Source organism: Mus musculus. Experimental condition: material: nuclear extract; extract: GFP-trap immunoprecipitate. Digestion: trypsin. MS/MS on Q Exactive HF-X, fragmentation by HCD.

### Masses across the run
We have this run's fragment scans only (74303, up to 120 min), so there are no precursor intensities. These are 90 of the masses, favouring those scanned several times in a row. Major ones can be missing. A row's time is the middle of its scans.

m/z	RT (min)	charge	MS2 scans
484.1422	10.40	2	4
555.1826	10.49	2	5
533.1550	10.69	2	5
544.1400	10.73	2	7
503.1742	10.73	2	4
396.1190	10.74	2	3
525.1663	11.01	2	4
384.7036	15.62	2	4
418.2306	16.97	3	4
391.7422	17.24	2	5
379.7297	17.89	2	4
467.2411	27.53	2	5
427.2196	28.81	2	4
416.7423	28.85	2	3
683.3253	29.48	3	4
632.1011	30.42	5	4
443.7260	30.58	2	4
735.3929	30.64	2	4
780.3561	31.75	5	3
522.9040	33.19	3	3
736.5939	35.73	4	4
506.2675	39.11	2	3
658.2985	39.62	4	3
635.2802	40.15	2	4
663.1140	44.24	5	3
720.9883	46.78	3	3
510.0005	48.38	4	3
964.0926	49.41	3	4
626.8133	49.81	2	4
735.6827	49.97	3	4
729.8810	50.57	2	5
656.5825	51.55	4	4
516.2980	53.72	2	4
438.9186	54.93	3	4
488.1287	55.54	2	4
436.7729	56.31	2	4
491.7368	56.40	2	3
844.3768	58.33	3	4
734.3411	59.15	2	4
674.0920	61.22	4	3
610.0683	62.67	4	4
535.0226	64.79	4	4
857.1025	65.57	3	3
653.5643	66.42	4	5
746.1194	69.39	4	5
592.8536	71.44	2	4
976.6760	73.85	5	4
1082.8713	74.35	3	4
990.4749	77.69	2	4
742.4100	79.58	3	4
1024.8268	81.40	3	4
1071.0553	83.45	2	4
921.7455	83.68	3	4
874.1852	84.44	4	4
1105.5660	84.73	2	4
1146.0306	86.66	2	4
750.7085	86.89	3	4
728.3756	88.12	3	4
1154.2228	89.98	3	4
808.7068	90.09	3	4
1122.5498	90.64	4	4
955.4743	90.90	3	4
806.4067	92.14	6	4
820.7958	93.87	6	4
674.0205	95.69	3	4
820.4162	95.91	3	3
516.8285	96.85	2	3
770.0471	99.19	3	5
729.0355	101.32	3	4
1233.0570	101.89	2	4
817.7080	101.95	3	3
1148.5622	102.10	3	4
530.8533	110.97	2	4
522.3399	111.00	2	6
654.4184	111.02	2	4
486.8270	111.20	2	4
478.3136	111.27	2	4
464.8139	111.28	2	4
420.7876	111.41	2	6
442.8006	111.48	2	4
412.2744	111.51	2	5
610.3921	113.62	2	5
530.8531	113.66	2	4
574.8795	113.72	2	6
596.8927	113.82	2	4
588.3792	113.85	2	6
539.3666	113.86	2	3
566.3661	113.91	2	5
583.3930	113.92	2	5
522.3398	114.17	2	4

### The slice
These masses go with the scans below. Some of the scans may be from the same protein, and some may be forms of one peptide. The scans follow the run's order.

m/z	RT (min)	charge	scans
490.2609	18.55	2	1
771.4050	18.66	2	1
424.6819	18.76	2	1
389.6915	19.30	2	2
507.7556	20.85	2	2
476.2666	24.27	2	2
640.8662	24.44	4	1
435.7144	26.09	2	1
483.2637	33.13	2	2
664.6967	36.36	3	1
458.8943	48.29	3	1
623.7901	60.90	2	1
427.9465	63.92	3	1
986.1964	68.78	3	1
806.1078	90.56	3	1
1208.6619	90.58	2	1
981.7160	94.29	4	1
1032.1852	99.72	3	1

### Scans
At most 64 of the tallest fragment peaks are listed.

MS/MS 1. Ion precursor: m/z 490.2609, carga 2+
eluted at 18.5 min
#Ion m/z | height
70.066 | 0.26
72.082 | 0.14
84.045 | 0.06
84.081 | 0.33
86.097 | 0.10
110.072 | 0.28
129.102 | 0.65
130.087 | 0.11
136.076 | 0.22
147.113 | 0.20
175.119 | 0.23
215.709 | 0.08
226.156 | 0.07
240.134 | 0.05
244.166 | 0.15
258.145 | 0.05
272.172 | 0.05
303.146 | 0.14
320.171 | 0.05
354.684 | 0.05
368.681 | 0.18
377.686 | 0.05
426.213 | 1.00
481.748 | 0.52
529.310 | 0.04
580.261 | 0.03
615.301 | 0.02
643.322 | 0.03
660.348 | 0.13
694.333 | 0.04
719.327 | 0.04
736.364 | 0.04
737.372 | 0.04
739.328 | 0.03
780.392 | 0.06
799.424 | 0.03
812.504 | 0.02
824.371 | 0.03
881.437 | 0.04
Marked peaks: 147.113 y1; 244.166 y2; 529.310 y4; 660.348 y5; 320.171 b2; 580.261 b4; 368.681 b5++; 129.102 y1-H2O; 130.087 y1-NH3; 226.156 y2-H2O; 643.322 y5-NH3; 799.424 y6-NH3; 303.146 b2-NH3; 719.327 b5-NH3; 481.748 precursor-NH3++; 70.066 imm. P; 84.045 imm. E-H2O; 84.081 imm. K-NH3; 136.076 imm. Y
Likeliest peptide: YRMERPK (secure)

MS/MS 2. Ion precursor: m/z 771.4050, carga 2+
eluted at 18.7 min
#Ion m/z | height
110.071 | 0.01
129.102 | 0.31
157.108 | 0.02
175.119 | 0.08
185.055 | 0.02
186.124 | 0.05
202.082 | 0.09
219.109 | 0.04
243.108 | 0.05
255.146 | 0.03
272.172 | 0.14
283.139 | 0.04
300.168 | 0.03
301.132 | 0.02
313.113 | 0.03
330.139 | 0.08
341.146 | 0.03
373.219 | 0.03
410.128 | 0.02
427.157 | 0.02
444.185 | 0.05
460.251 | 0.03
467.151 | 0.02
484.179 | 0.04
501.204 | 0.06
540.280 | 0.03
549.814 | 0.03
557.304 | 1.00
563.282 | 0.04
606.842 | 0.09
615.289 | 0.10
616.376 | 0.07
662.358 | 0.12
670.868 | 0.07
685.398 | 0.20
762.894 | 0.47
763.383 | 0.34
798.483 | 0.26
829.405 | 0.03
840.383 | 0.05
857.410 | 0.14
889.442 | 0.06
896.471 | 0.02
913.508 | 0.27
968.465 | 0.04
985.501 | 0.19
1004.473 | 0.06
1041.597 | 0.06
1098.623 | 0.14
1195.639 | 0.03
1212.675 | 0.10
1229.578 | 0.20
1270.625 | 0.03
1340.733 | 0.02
Marked peaks: 175.119 y1; 272.172 y2; 373.219 y3; 460.251 y4; 557.304 y5; 685.398 y6; 798.483 y7; 913.508 y8; 1041.597 y9; 1098.623 y10; 549.814 y10++; 1212.675 y11; 606.842 y11++; 1340.733 y12; 670.868 y12++; 202.082 b2; 330.139 b3; 444.185 b4; 501.204 b5; 857.410 b8; 985.501 b9; 1270.625 b12; 157.108 y1-H2O; 255.146 y2-NH3; 540.280 y5-NH3; 1195.639 y11-NH3; 662.358 y12-NH3++; 185.055 b2-NH3; 313.113 b3-NH3; 427.157 b4-NH3; 484.179 b5-NH3; 840.383 b8-NH3; 762.894 precursor-NH3++; 186.124 internal GK; 243.108 internal NQ; 300.168 internal NGK
Likeliest peptide: SNQNGKDLKPSTPR (secure)

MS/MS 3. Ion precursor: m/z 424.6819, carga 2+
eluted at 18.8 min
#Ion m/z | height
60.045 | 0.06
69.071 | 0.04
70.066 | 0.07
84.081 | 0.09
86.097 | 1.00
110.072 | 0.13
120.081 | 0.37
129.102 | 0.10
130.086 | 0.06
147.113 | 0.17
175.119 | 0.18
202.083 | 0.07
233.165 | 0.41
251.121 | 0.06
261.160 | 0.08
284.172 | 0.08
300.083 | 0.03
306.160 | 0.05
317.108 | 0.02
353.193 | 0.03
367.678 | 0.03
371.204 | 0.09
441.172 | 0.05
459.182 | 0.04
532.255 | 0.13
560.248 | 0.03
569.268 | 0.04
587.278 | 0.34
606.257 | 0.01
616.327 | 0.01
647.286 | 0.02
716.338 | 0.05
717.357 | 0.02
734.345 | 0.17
Marked peaks: 175.119 y1; 306.160 y2; 532.255 y4; 647.286 y5; 202.083 b2; 317.108 b3; 300.083 b3-NH3; 60.045 a1; 70.066 imm. P
Likeliest peptide: SNDPEMR (secure)

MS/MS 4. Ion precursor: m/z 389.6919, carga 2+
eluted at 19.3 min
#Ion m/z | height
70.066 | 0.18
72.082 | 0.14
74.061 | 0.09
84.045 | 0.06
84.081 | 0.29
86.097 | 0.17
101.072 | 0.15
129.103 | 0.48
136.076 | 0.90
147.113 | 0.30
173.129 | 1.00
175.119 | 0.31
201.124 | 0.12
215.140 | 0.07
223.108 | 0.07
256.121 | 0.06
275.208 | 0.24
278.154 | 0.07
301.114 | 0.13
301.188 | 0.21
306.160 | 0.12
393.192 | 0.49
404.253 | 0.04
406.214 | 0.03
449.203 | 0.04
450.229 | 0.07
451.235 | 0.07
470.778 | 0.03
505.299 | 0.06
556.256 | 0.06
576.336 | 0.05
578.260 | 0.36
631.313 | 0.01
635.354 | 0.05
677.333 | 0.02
Marked peaks: 147.113 y1; 278.154 y2; 406.214 y3; 578.260 y5; 677.333 y6; 201.124 b2; 129.103 y1-H2O; 74.061 a1; 173.129 a2; 301.114 internal GDQ; 72.082 imm. V; 84.045 imm. Q-NH3; 84.081 imm. K-NH3; 101.072 imm. Q
Likeliest peptide: TVGDQMK (secure)

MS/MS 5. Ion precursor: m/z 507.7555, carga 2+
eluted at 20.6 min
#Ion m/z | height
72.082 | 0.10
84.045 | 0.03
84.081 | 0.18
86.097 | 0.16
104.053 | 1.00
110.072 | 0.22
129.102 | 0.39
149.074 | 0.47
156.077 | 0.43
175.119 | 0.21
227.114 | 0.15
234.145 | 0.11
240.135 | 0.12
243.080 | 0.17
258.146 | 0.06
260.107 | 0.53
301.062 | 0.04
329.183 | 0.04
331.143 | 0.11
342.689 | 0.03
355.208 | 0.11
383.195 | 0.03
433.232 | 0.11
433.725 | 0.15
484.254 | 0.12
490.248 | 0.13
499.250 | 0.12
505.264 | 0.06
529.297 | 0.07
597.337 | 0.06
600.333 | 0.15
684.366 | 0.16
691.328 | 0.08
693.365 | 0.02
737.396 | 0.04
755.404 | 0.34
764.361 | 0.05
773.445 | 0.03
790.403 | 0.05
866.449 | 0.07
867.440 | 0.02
Marked peaks: 156.077 y1; 227.114 y2; 355.208 y3; 484.254 y4; 597.337 y5; 684.366 y6; 342.689 y6++; 755.404 y7; 260.107 b2; 331.143 b3; 737.396 y7-H2O; 433.232 y8-H2O++; 433.725 y8-NH3++; 243.080 b2-NH3; 240.135 internal EK-H2O; 258.146 internal EK; 329.183 internal EKA; 84.045 imm. E-H2O; 84.081 imm. K-NH3; 86.097 imm. L/I; 104.053 imm. M; 110.072 imm. H
Likeliest peptide: MQASIEKAH (secure)

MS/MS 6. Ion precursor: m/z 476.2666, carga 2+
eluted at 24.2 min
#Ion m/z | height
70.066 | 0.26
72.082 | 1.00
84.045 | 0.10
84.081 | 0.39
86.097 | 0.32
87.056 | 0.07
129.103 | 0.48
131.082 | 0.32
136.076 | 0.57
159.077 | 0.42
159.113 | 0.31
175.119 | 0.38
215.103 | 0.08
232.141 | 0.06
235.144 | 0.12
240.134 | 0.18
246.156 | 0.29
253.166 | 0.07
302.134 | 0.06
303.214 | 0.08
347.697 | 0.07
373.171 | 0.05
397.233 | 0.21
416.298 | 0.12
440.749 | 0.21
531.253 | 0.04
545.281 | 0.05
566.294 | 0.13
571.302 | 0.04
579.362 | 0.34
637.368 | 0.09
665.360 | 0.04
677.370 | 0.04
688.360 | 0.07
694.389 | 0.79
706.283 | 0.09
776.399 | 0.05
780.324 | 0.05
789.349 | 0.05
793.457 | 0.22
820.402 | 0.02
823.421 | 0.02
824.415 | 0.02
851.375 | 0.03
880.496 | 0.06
Marked peaks: 303.214 y2; 416.298 y3; 579.362 y4; 694.389 y5; 347.697 y5++; 793.457 y6; 397.233 y6++; 880.496 y7; 440.749 y7++; 159.077 b2; 373.171 b4; 129.103 y1-H2O; 677.370 y5-NH3; 240.134 b3-H2O; 131.082 a2; 215.103 internal VD; 302.134 internal SVD; 72.082 imm. V; 84.081 imm. K-NH3; 86.097 imm. L/I; 136.076 imm. Y
Likeliest peptide: ASVDYIRK (secure)

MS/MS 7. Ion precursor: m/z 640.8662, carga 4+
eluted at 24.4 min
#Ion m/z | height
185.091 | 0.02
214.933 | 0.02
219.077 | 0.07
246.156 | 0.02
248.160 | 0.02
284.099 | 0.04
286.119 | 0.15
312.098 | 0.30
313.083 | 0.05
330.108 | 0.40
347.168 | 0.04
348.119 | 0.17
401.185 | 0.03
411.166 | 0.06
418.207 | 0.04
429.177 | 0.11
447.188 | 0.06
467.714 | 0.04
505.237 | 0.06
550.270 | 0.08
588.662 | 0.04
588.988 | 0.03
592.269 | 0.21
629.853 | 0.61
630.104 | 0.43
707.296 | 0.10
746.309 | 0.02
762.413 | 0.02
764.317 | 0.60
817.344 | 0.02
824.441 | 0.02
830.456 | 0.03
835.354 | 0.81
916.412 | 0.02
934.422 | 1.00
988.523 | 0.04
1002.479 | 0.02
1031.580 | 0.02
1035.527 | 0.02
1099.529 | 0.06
Marked peaks: -
Likeliest peptide: unknown

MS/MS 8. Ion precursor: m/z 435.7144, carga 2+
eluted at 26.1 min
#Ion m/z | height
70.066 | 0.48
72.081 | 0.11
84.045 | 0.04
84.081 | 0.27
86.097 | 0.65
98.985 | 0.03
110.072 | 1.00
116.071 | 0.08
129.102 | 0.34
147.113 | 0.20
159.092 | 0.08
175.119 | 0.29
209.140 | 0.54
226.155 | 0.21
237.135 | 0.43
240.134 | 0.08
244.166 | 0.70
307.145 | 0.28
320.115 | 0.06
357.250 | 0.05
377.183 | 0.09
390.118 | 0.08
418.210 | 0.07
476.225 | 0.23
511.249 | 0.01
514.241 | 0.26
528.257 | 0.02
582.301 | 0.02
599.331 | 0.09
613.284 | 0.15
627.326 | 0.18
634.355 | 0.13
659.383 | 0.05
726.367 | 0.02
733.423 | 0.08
Marked peaks: 175.119 y1; 476.225 y3; 613.284 y4; 307.145 y4++; 726.367 y5; 240.134 b3-H2O; 86.097 imm. L/I; 110.072 imm. H; 159.092 imm. W
Likeliest peptide: GSLHWDR (favoured)
Likely also present: HVYNLPK, charge 2, m/z 435.75; its peaks: 147.113 y1; 237.135 b2; 244.166 y2; 357.250 y3; 514.241 b4; 627.326 b5; 634.355 y5; 733.423 y6

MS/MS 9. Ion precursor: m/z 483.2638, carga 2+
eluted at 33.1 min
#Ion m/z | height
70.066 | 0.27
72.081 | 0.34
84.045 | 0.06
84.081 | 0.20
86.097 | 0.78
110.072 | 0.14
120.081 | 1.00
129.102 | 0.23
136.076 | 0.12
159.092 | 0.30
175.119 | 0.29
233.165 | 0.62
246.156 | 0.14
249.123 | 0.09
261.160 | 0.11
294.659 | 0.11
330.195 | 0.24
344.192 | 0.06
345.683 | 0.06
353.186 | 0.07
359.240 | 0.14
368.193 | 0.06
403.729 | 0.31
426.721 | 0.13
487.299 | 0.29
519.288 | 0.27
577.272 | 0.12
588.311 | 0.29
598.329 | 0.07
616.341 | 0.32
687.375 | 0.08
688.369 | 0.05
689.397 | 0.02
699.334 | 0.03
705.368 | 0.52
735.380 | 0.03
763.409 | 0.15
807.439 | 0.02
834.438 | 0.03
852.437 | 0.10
Marked peaks: 519.288 y4; 705.368 y5; 353.186 y5++; 852.437 y6; 426.721 y6++; 261.160 b2; 129.102 y1-H2O; 233.165 a2; 84.045 imm. E-H2O; 84.081 imm. K-NH3; 86.097 imm. L/I; 120.081 imm. F; 159.092 imm. W
Likeliest peptide: LFWSERK (favoured)
Likely also present: TRSKDVFEQLAR, charge 3, m/z 483.93; its peaks: 175.119 y1; 246.156 y2; 359.240 y3; 487.299 y4; 588.311 b5; 616.341 y5; 687.375 b6; 763.409 y6

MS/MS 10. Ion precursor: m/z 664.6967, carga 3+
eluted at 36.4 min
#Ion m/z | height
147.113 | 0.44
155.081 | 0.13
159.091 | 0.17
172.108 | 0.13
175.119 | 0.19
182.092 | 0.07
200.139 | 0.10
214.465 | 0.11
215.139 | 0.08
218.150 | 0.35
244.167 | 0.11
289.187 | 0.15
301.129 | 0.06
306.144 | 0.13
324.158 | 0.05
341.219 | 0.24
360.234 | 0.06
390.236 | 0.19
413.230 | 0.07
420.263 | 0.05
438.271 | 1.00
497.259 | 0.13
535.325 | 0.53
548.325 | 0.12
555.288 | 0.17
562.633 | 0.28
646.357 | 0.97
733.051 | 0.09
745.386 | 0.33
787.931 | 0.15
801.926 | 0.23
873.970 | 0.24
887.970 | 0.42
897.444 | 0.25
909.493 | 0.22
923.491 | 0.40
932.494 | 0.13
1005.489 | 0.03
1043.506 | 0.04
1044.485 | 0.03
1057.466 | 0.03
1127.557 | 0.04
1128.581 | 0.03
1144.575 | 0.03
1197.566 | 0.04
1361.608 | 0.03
Marked peaks: 147.113 y1; 218.150 y2; 289.187 y3; 390.236 y4; 548.325 y9++; 897.444 b8; 745.386 b12++; 801.926 b13++; 887.970 b15++; 923.491 b16++; 200.139 y2-H2O; 873.970 y15-H2O++; 159.091 imm. W
Likeliest peptide: ARENIPTDRHIWITAAK (probable)

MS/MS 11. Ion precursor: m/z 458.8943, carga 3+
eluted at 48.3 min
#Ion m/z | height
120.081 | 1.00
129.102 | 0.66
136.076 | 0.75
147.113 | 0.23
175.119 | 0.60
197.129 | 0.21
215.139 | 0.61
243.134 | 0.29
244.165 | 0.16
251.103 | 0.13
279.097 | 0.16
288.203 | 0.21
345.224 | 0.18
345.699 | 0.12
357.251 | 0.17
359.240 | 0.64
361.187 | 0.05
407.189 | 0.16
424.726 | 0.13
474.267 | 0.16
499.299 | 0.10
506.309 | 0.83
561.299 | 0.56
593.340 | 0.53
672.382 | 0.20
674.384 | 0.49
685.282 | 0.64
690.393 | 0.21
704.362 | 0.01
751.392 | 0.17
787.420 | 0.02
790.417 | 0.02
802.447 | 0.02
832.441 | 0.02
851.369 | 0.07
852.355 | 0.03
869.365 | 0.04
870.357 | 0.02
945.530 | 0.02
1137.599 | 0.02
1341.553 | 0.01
Marked peaks: 175.119 y1; 288.203 y2; 359.240 y3; 506.309 y4; 593.340 y5; 690.393 y6; 345.699 y6++; 407.189 b3; 685.282 b5; 869.365 b7; 672.382 y6-H2O; 251.103 internal YD-CO; 279.097 internal YD; 120.081 imm. F; 136.076 imm. Y
Likeliest peptide: KYDYDPSFAIR (secure)

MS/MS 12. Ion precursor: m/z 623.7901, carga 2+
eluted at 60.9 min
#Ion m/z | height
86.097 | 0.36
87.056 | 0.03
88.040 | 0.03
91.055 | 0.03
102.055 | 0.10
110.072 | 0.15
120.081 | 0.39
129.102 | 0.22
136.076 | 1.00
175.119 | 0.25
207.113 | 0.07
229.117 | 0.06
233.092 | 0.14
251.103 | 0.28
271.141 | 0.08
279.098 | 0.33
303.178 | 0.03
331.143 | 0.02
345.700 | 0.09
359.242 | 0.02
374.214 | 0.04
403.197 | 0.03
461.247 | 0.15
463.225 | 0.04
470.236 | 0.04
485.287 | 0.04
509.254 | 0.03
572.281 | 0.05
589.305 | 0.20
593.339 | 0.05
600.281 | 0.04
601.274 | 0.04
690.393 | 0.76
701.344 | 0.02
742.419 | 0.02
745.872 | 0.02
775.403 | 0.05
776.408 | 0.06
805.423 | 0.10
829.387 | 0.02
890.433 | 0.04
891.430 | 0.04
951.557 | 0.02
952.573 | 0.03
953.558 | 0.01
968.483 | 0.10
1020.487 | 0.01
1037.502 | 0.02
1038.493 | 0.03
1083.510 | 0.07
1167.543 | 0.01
Compared with scan 11, this peptide measures about 128.10 Da lighter. The peaks in common include that scan's y1, y3, y5, y6 and y6++. Moved by the same mass: that scan's b3 to 279.098 (b2 here).
Marked peaks: 175.119 y1; 359.242 y3; 593.339 y5; 690.393 y6; 345.700 y6++; 805.423 y7; 968.483 y8; 1083.510 y9; 279.098 b2; 251.103 a2; 403.197 internal PSFA; 86.097 imm. L/I; 88.040 imm. D; 120.081 imm. F; 136.076 imm. Y
Likeliest peptide: YDYDPSFAIR (secure)
Likely also present: NGVQAMVEFDSVQSAQR, charge 3, m/z 622.63; its peaks: 271.141 b3; 303.178 y2; 374.214 y3; 461.247 y4; 470.236 b5; 589.305 y5; 601.274 b6; 775.403 y7; 829.387 b8; 890.433 y8; 1037.502 y9

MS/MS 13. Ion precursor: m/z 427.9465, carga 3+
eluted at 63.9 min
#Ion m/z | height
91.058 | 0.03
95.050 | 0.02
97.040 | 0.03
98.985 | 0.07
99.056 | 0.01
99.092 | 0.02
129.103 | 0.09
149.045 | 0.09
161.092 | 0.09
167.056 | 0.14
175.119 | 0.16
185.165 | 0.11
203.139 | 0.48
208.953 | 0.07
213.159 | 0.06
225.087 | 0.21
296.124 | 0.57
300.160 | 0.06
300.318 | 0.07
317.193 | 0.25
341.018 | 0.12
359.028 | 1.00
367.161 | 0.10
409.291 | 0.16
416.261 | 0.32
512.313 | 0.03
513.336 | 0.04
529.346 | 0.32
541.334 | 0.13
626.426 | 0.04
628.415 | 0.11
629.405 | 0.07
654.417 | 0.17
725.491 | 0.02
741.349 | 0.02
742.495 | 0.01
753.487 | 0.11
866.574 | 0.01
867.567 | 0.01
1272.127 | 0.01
Marked peaks: 175.119 y1; 317.193 y3; 416.261 y4; 529.346 y5; 628.415 y6; 541.334 b5; 654.417 b6; 753.487 b7; 866.574 b8; 513.336 a5; 626.426 a6; 725.491 a7
Likeliest peptide: KIGEILVLVAAR (secure)

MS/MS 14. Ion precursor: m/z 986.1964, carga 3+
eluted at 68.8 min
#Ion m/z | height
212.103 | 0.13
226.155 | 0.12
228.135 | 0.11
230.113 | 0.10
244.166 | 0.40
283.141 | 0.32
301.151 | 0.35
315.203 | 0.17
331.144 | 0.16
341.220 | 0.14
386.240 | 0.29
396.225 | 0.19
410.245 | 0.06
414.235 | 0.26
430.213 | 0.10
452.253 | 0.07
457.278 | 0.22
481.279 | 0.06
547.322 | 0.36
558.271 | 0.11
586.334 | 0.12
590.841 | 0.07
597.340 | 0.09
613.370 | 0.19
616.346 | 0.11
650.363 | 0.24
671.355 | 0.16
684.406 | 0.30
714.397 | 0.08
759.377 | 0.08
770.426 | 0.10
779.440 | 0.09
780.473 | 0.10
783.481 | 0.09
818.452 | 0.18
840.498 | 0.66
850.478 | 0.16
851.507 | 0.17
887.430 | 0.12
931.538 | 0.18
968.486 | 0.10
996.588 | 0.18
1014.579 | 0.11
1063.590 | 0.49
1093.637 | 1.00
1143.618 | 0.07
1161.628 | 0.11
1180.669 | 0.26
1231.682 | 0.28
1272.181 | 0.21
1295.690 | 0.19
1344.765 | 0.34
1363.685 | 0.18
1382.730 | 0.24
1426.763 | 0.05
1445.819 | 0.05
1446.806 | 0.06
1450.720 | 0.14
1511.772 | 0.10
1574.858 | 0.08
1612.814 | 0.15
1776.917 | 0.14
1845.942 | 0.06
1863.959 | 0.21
Marked peaks: 244.166 y2; 315.203 y3; 386.240 y4; 457.278 y5; 613.370 y7; 684.406 y8; 783.481 y9; 840.498 y10; 996.588 y12; 1093.637 y13; 547.322 y13++; 1180.669 y14; 590.841 y14++; 1295.690 y15; 1382.730 y16; 1511.772 y17; 1612.814 y18; 1272.181 y27++; 230.113 b3; 301.151 b4; 414.235 b5; 780.473 b8; 851.507 b9; 1063.590 b11; 1231.682 b13; 616.346 b13++; 1344.765 b14; 1445.819 b15; 1574.858 b16; 1776.917 b18; 1863.959 b19; 226.155 y2-H2O; 212.103 b3-H2O; 283.141 b4-H2O; 396.225 b5-H2O; 931.538 b10-NH3; 1143.618 b12-NH3; 1845.942 b19-H2O; 228.135 internal GVA; 481.279 internal PGVGVA; 650.363 internal PLRAPD
Likeliest peptide: GATALPLRAPDPAITESDSPGVGVAGVAAAPK (secure)

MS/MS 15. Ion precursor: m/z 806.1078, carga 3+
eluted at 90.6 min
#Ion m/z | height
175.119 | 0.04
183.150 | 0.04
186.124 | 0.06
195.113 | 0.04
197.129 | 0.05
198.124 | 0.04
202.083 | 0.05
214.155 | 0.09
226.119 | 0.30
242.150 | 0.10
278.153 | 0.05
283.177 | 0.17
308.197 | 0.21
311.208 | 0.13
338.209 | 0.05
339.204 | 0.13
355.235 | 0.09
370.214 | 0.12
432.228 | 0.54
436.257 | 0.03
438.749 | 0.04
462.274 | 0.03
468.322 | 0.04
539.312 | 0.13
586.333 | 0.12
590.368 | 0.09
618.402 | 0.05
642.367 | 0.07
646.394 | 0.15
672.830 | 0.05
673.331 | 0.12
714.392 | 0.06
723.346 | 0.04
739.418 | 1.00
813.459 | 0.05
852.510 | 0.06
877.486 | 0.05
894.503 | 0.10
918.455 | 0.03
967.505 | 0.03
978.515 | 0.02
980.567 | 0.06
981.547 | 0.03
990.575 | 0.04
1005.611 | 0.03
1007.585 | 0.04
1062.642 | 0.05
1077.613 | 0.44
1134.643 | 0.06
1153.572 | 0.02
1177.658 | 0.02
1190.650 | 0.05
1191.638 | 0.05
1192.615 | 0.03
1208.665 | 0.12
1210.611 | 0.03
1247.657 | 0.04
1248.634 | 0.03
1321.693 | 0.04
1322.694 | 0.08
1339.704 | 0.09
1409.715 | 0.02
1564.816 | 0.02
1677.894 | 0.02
Marked peaks: 278.153 y2; 432.228 y4; 642.367 y6; 739.418 y7; 370.214 y7++; 852.510 y8; 462.274 y9++; 980.567 y10; 1077.613 y11; 539.312 y11++; 1322.694 y14; 1409.715 y15; 242.150 b2; 355.235 b3; 468.322 b4; 894.503 b9; 1007.585 b10; 1208.665 b13; 1339.704 b14; 1564.816 b17; 1677.894 b18; 1248.634 y13-NH3; 338.209 b3-NH3; 877.486 b9-NH3; 990.575 b10-NH3; 1190.650 b13-H2O; 1191.638 b13-NH3; 1321.693 b14-H2O; 214.155 a2; 186.124 internal GK; 195.113 internal PP; 202.083 internal SGG; 226.119 internal PGA; 283.177 internal PGK; 308.197 internal LPP; 339.204 internal PGAL; 436.257 internal PGALP; 590.368 internal PPLPGK
Likeliest peptide: QILLGPNTGLSGGMPGALPPLPGKM (secure)

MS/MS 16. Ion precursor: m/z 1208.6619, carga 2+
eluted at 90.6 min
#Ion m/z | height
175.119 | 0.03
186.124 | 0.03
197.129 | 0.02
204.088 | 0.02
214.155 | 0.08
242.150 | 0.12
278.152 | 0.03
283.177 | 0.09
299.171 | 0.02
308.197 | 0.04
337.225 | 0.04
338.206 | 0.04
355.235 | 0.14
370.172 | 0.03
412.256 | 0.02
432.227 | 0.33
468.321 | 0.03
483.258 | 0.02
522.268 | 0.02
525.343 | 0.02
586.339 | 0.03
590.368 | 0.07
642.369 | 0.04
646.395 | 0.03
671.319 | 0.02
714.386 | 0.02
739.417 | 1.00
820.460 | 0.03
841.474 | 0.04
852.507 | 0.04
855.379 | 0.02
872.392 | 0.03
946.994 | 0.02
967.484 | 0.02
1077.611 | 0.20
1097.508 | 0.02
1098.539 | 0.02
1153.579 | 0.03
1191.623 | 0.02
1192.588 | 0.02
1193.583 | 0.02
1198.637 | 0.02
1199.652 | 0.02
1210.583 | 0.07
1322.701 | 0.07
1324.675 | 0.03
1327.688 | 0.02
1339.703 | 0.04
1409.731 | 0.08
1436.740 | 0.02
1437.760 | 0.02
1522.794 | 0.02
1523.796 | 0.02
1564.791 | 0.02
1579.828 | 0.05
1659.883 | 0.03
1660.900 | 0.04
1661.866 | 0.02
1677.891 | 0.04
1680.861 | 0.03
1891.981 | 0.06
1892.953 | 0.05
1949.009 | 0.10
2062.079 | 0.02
The same neutral mass as scan 15, in a different charge state and at about the same time. Shared peaks include scan 15's y2, y4, y6, y7, y8, y11, y14 and y15.
Marked peaks: 278.152 y2; 432.227 y4; 642.369 y6; 739.417 y7; 852.507 y8; 1077.611 y11; 1322.701 y14; 1409.731 y15; 1522.794 y16; 1579.828 y17; 1680.861 y18; 1891.981 y20; 1949.009 y21; 2062.079 y22; 242.150 b2; 355.235 b3; 468.321 b4; 525.343 b5; 1339.703 b14; 1436.740 b15; 1564.791 b17; 1677.891 b18; 337.225 b3-H2O; 338.206 b3-NH3; 820.460 b8-NH3; 1191.623 b13-NH3; 1659.883 b18-H2O; 1660.900 b18-NH3; 214.155 a2; 1199.652 precursor-H2O++; 186.124 internal GK; 283.177 internal PGK; 308.197 internal LPP; 370.172 internal GPNT; 483.258 internal PNTGL; 590.368 internal PPLPGK; 1523.796 y16 isotope
Likeliest peptide: QILLGPNTGLSGGMPGALPPLPGKM (secure)

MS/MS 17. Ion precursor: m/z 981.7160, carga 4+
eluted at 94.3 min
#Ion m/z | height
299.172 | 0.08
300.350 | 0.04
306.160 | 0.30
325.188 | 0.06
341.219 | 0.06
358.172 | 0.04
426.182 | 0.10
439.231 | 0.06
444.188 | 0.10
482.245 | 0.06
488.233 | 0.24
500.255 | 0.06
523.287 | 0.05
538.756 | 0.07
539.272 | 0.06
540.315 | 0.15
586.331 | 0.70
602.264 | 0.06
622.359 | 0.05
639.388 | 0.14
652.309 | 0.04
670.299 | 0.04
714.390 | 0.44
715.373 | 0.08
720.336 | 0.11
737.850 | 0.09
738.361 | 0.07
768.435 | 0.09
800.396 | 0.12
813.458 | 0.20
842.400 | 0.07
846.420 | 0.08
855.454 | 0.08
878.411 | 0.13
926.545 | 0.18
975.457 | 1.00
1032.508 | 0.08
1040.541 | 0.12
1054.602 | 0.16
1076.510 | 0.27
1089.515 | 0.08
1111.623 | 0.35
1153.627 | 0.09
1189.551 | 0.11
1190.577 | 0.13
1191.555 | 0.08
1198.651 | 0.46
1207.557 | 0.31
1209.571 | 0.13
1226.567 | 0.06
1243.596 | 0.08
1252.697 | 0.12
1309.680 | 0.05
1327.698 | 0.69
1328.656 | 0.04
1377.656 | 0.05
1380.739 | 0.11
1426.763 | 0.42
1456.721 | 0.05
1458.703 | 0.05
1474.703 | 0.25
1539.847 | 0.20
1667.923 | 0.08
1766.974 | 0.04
Marked peaks: 306.160 y2; 720.336 y6; 878.411 y8; 975.457 y9; 488.233 y9++; 1076.510 y10; 538.756 y10++; 1377.656 y13; 1474.703 y14; 737.850 y14++; 1089.515 y21++; 358.172 b3; 846.420 b8; 652.309 y12-NH3++; 602.264 b6-NH3; 1189.551 b11-H2O; 325.188 internal PGGL; 439.231 internal PGGLN; 444.188 internal PGGMT; 500.255 internal PGLMT
Likeliest peptide: QTQFGGLNTPYPGGLNTPYPGGMTPGLMTPGTGELDMR (probable)

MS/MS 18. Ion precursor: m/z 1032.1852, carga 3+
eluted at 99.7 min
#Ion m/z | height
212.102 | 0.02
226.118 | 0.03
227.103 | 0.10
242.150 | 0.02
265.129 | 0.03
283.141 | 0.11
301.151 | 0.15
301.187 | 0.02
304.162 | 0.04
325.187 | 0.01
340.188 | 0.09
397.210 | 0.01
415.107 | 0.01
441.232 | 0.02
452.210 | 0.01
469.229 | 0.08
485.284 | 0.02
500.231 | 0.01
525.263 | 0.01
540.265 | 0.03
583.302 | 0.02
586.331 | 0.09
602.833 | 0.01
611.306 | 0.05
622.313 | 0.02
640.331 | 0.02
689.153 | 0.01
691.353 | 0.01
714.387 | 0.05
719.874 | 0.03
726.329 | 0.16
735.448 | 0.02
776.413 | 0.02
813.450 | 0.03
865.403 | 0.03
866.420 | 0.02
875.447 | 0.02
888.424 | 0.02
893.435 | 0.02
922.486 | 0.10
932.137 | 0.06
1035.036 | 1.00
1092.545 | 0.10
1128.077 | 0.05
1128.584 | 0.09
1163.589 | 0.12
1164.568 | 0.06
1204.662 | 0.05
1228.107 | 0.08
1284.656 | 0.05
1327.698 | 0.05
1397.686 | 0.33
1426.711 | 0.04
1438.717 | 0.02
Marked peaks: 304.162 y2; 1204.662 y9; 602.833 y9++; 922.486 y16++; 1035.036 y19++; 1092.545 y20++; 1128.077 y21++; 1163.589 y22++; 1228.107 y23++; 1284.656 y24++; 1397.686 y26++; 932.137 y26+++; 301.151 b3; 640.331 b6; 1438.717 y27-NH3++; 283.141 b3-H2O; 622.313 b6-H2O; 893.435 b9-H2O; 226.118 internal PGA; 227.103 internal PE; 340.188 internal PEL; 469.229 internal PELE; 525.263 internal PSSGPV; 540.265 internal PELEA; 611.306 internal PELEAA; 1128.584 y21++ isotope
Likeliest peptide: NSVPELEAADPGAPSSGPVDLFRELLEER (probable)

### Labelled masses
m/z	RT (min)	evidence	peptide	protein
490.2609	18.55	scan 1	YRMERPK	Prpf6
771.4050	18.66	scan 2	SNQNGKDLKPSTPR	Npm1
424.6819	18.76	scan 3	SNDPEMR	Tfe3
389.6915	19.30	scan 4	TVGDQMK	Prpf6
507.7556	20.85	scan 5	MQASIEKAH	a variant or close relative of Npm1
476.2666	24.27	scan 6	ASVDYIRK	Tfe3 (or a close relative)
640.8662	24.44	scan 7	unknown	-
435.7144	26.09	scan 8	GSLHWDR (uncertain)	Nt5dc2, if the peptide is right
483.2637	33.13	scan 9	LFWSERK (uncertain)	Prpf6, if the peptide is right
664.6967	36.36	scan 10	ARENIPTDRHIWITAAK	Prpf6
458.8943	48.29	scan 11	KYDYDPSFAIR	Nt5dc2
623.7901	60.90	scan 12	YDYDPSFAIR	Nt5dc2
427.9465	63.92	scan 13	KIGEILVLVAAR	Prpf6
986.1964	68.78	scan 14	GATALPLRAPDPAITESDSPGVGVAGVAAAPK	Abl2
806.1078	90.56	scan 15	QILLGPNTGLSGGMPGALPPLPGKM	Tomm22
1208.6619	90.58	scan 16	QILLGPNTGLSGGMPGALPPLPGKM	Tomm22
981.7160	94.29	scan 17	QTQFGGLNTPYPGGLNTPYPGGMTPGLMTPGTGELDMR	Prpf6
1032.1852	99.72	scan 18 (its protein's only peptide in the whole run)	NSVPELEAADPGAPSSGPVDLFRELLEER	Leng1 (rests on one peptide)

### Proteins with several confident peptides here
- Scans 1, 4, 10, 13 and 17: 5 peptides of Pre-mRNA-processing factor 6 (Prpf6, Q91YR7). These scans cover residues 55-61, 131-137, 204-241, 456-472 and 925-936 of its 941 residues. Scan 9 may belong here too.
- Scans 2 and 5: 2 peptides of Nucleophosmin (Npm1, Q61937) or of its close relatives.
- Scans 3 and 6: 2 peptides of Transcription factor E3 (Tfe3, Q64092). These scans cover residues 375-381 and 390-397 of its 572 residues. 1 of the peptides could also come from a close relative.
- Scans 11 and 12: 2 peptides of 5'-nucleotidase domain containing 2 (Nt5dc2, A0A2I3BR81). These scans cover residues 142-152 of its 553 residues. Scan 8 may belong here too.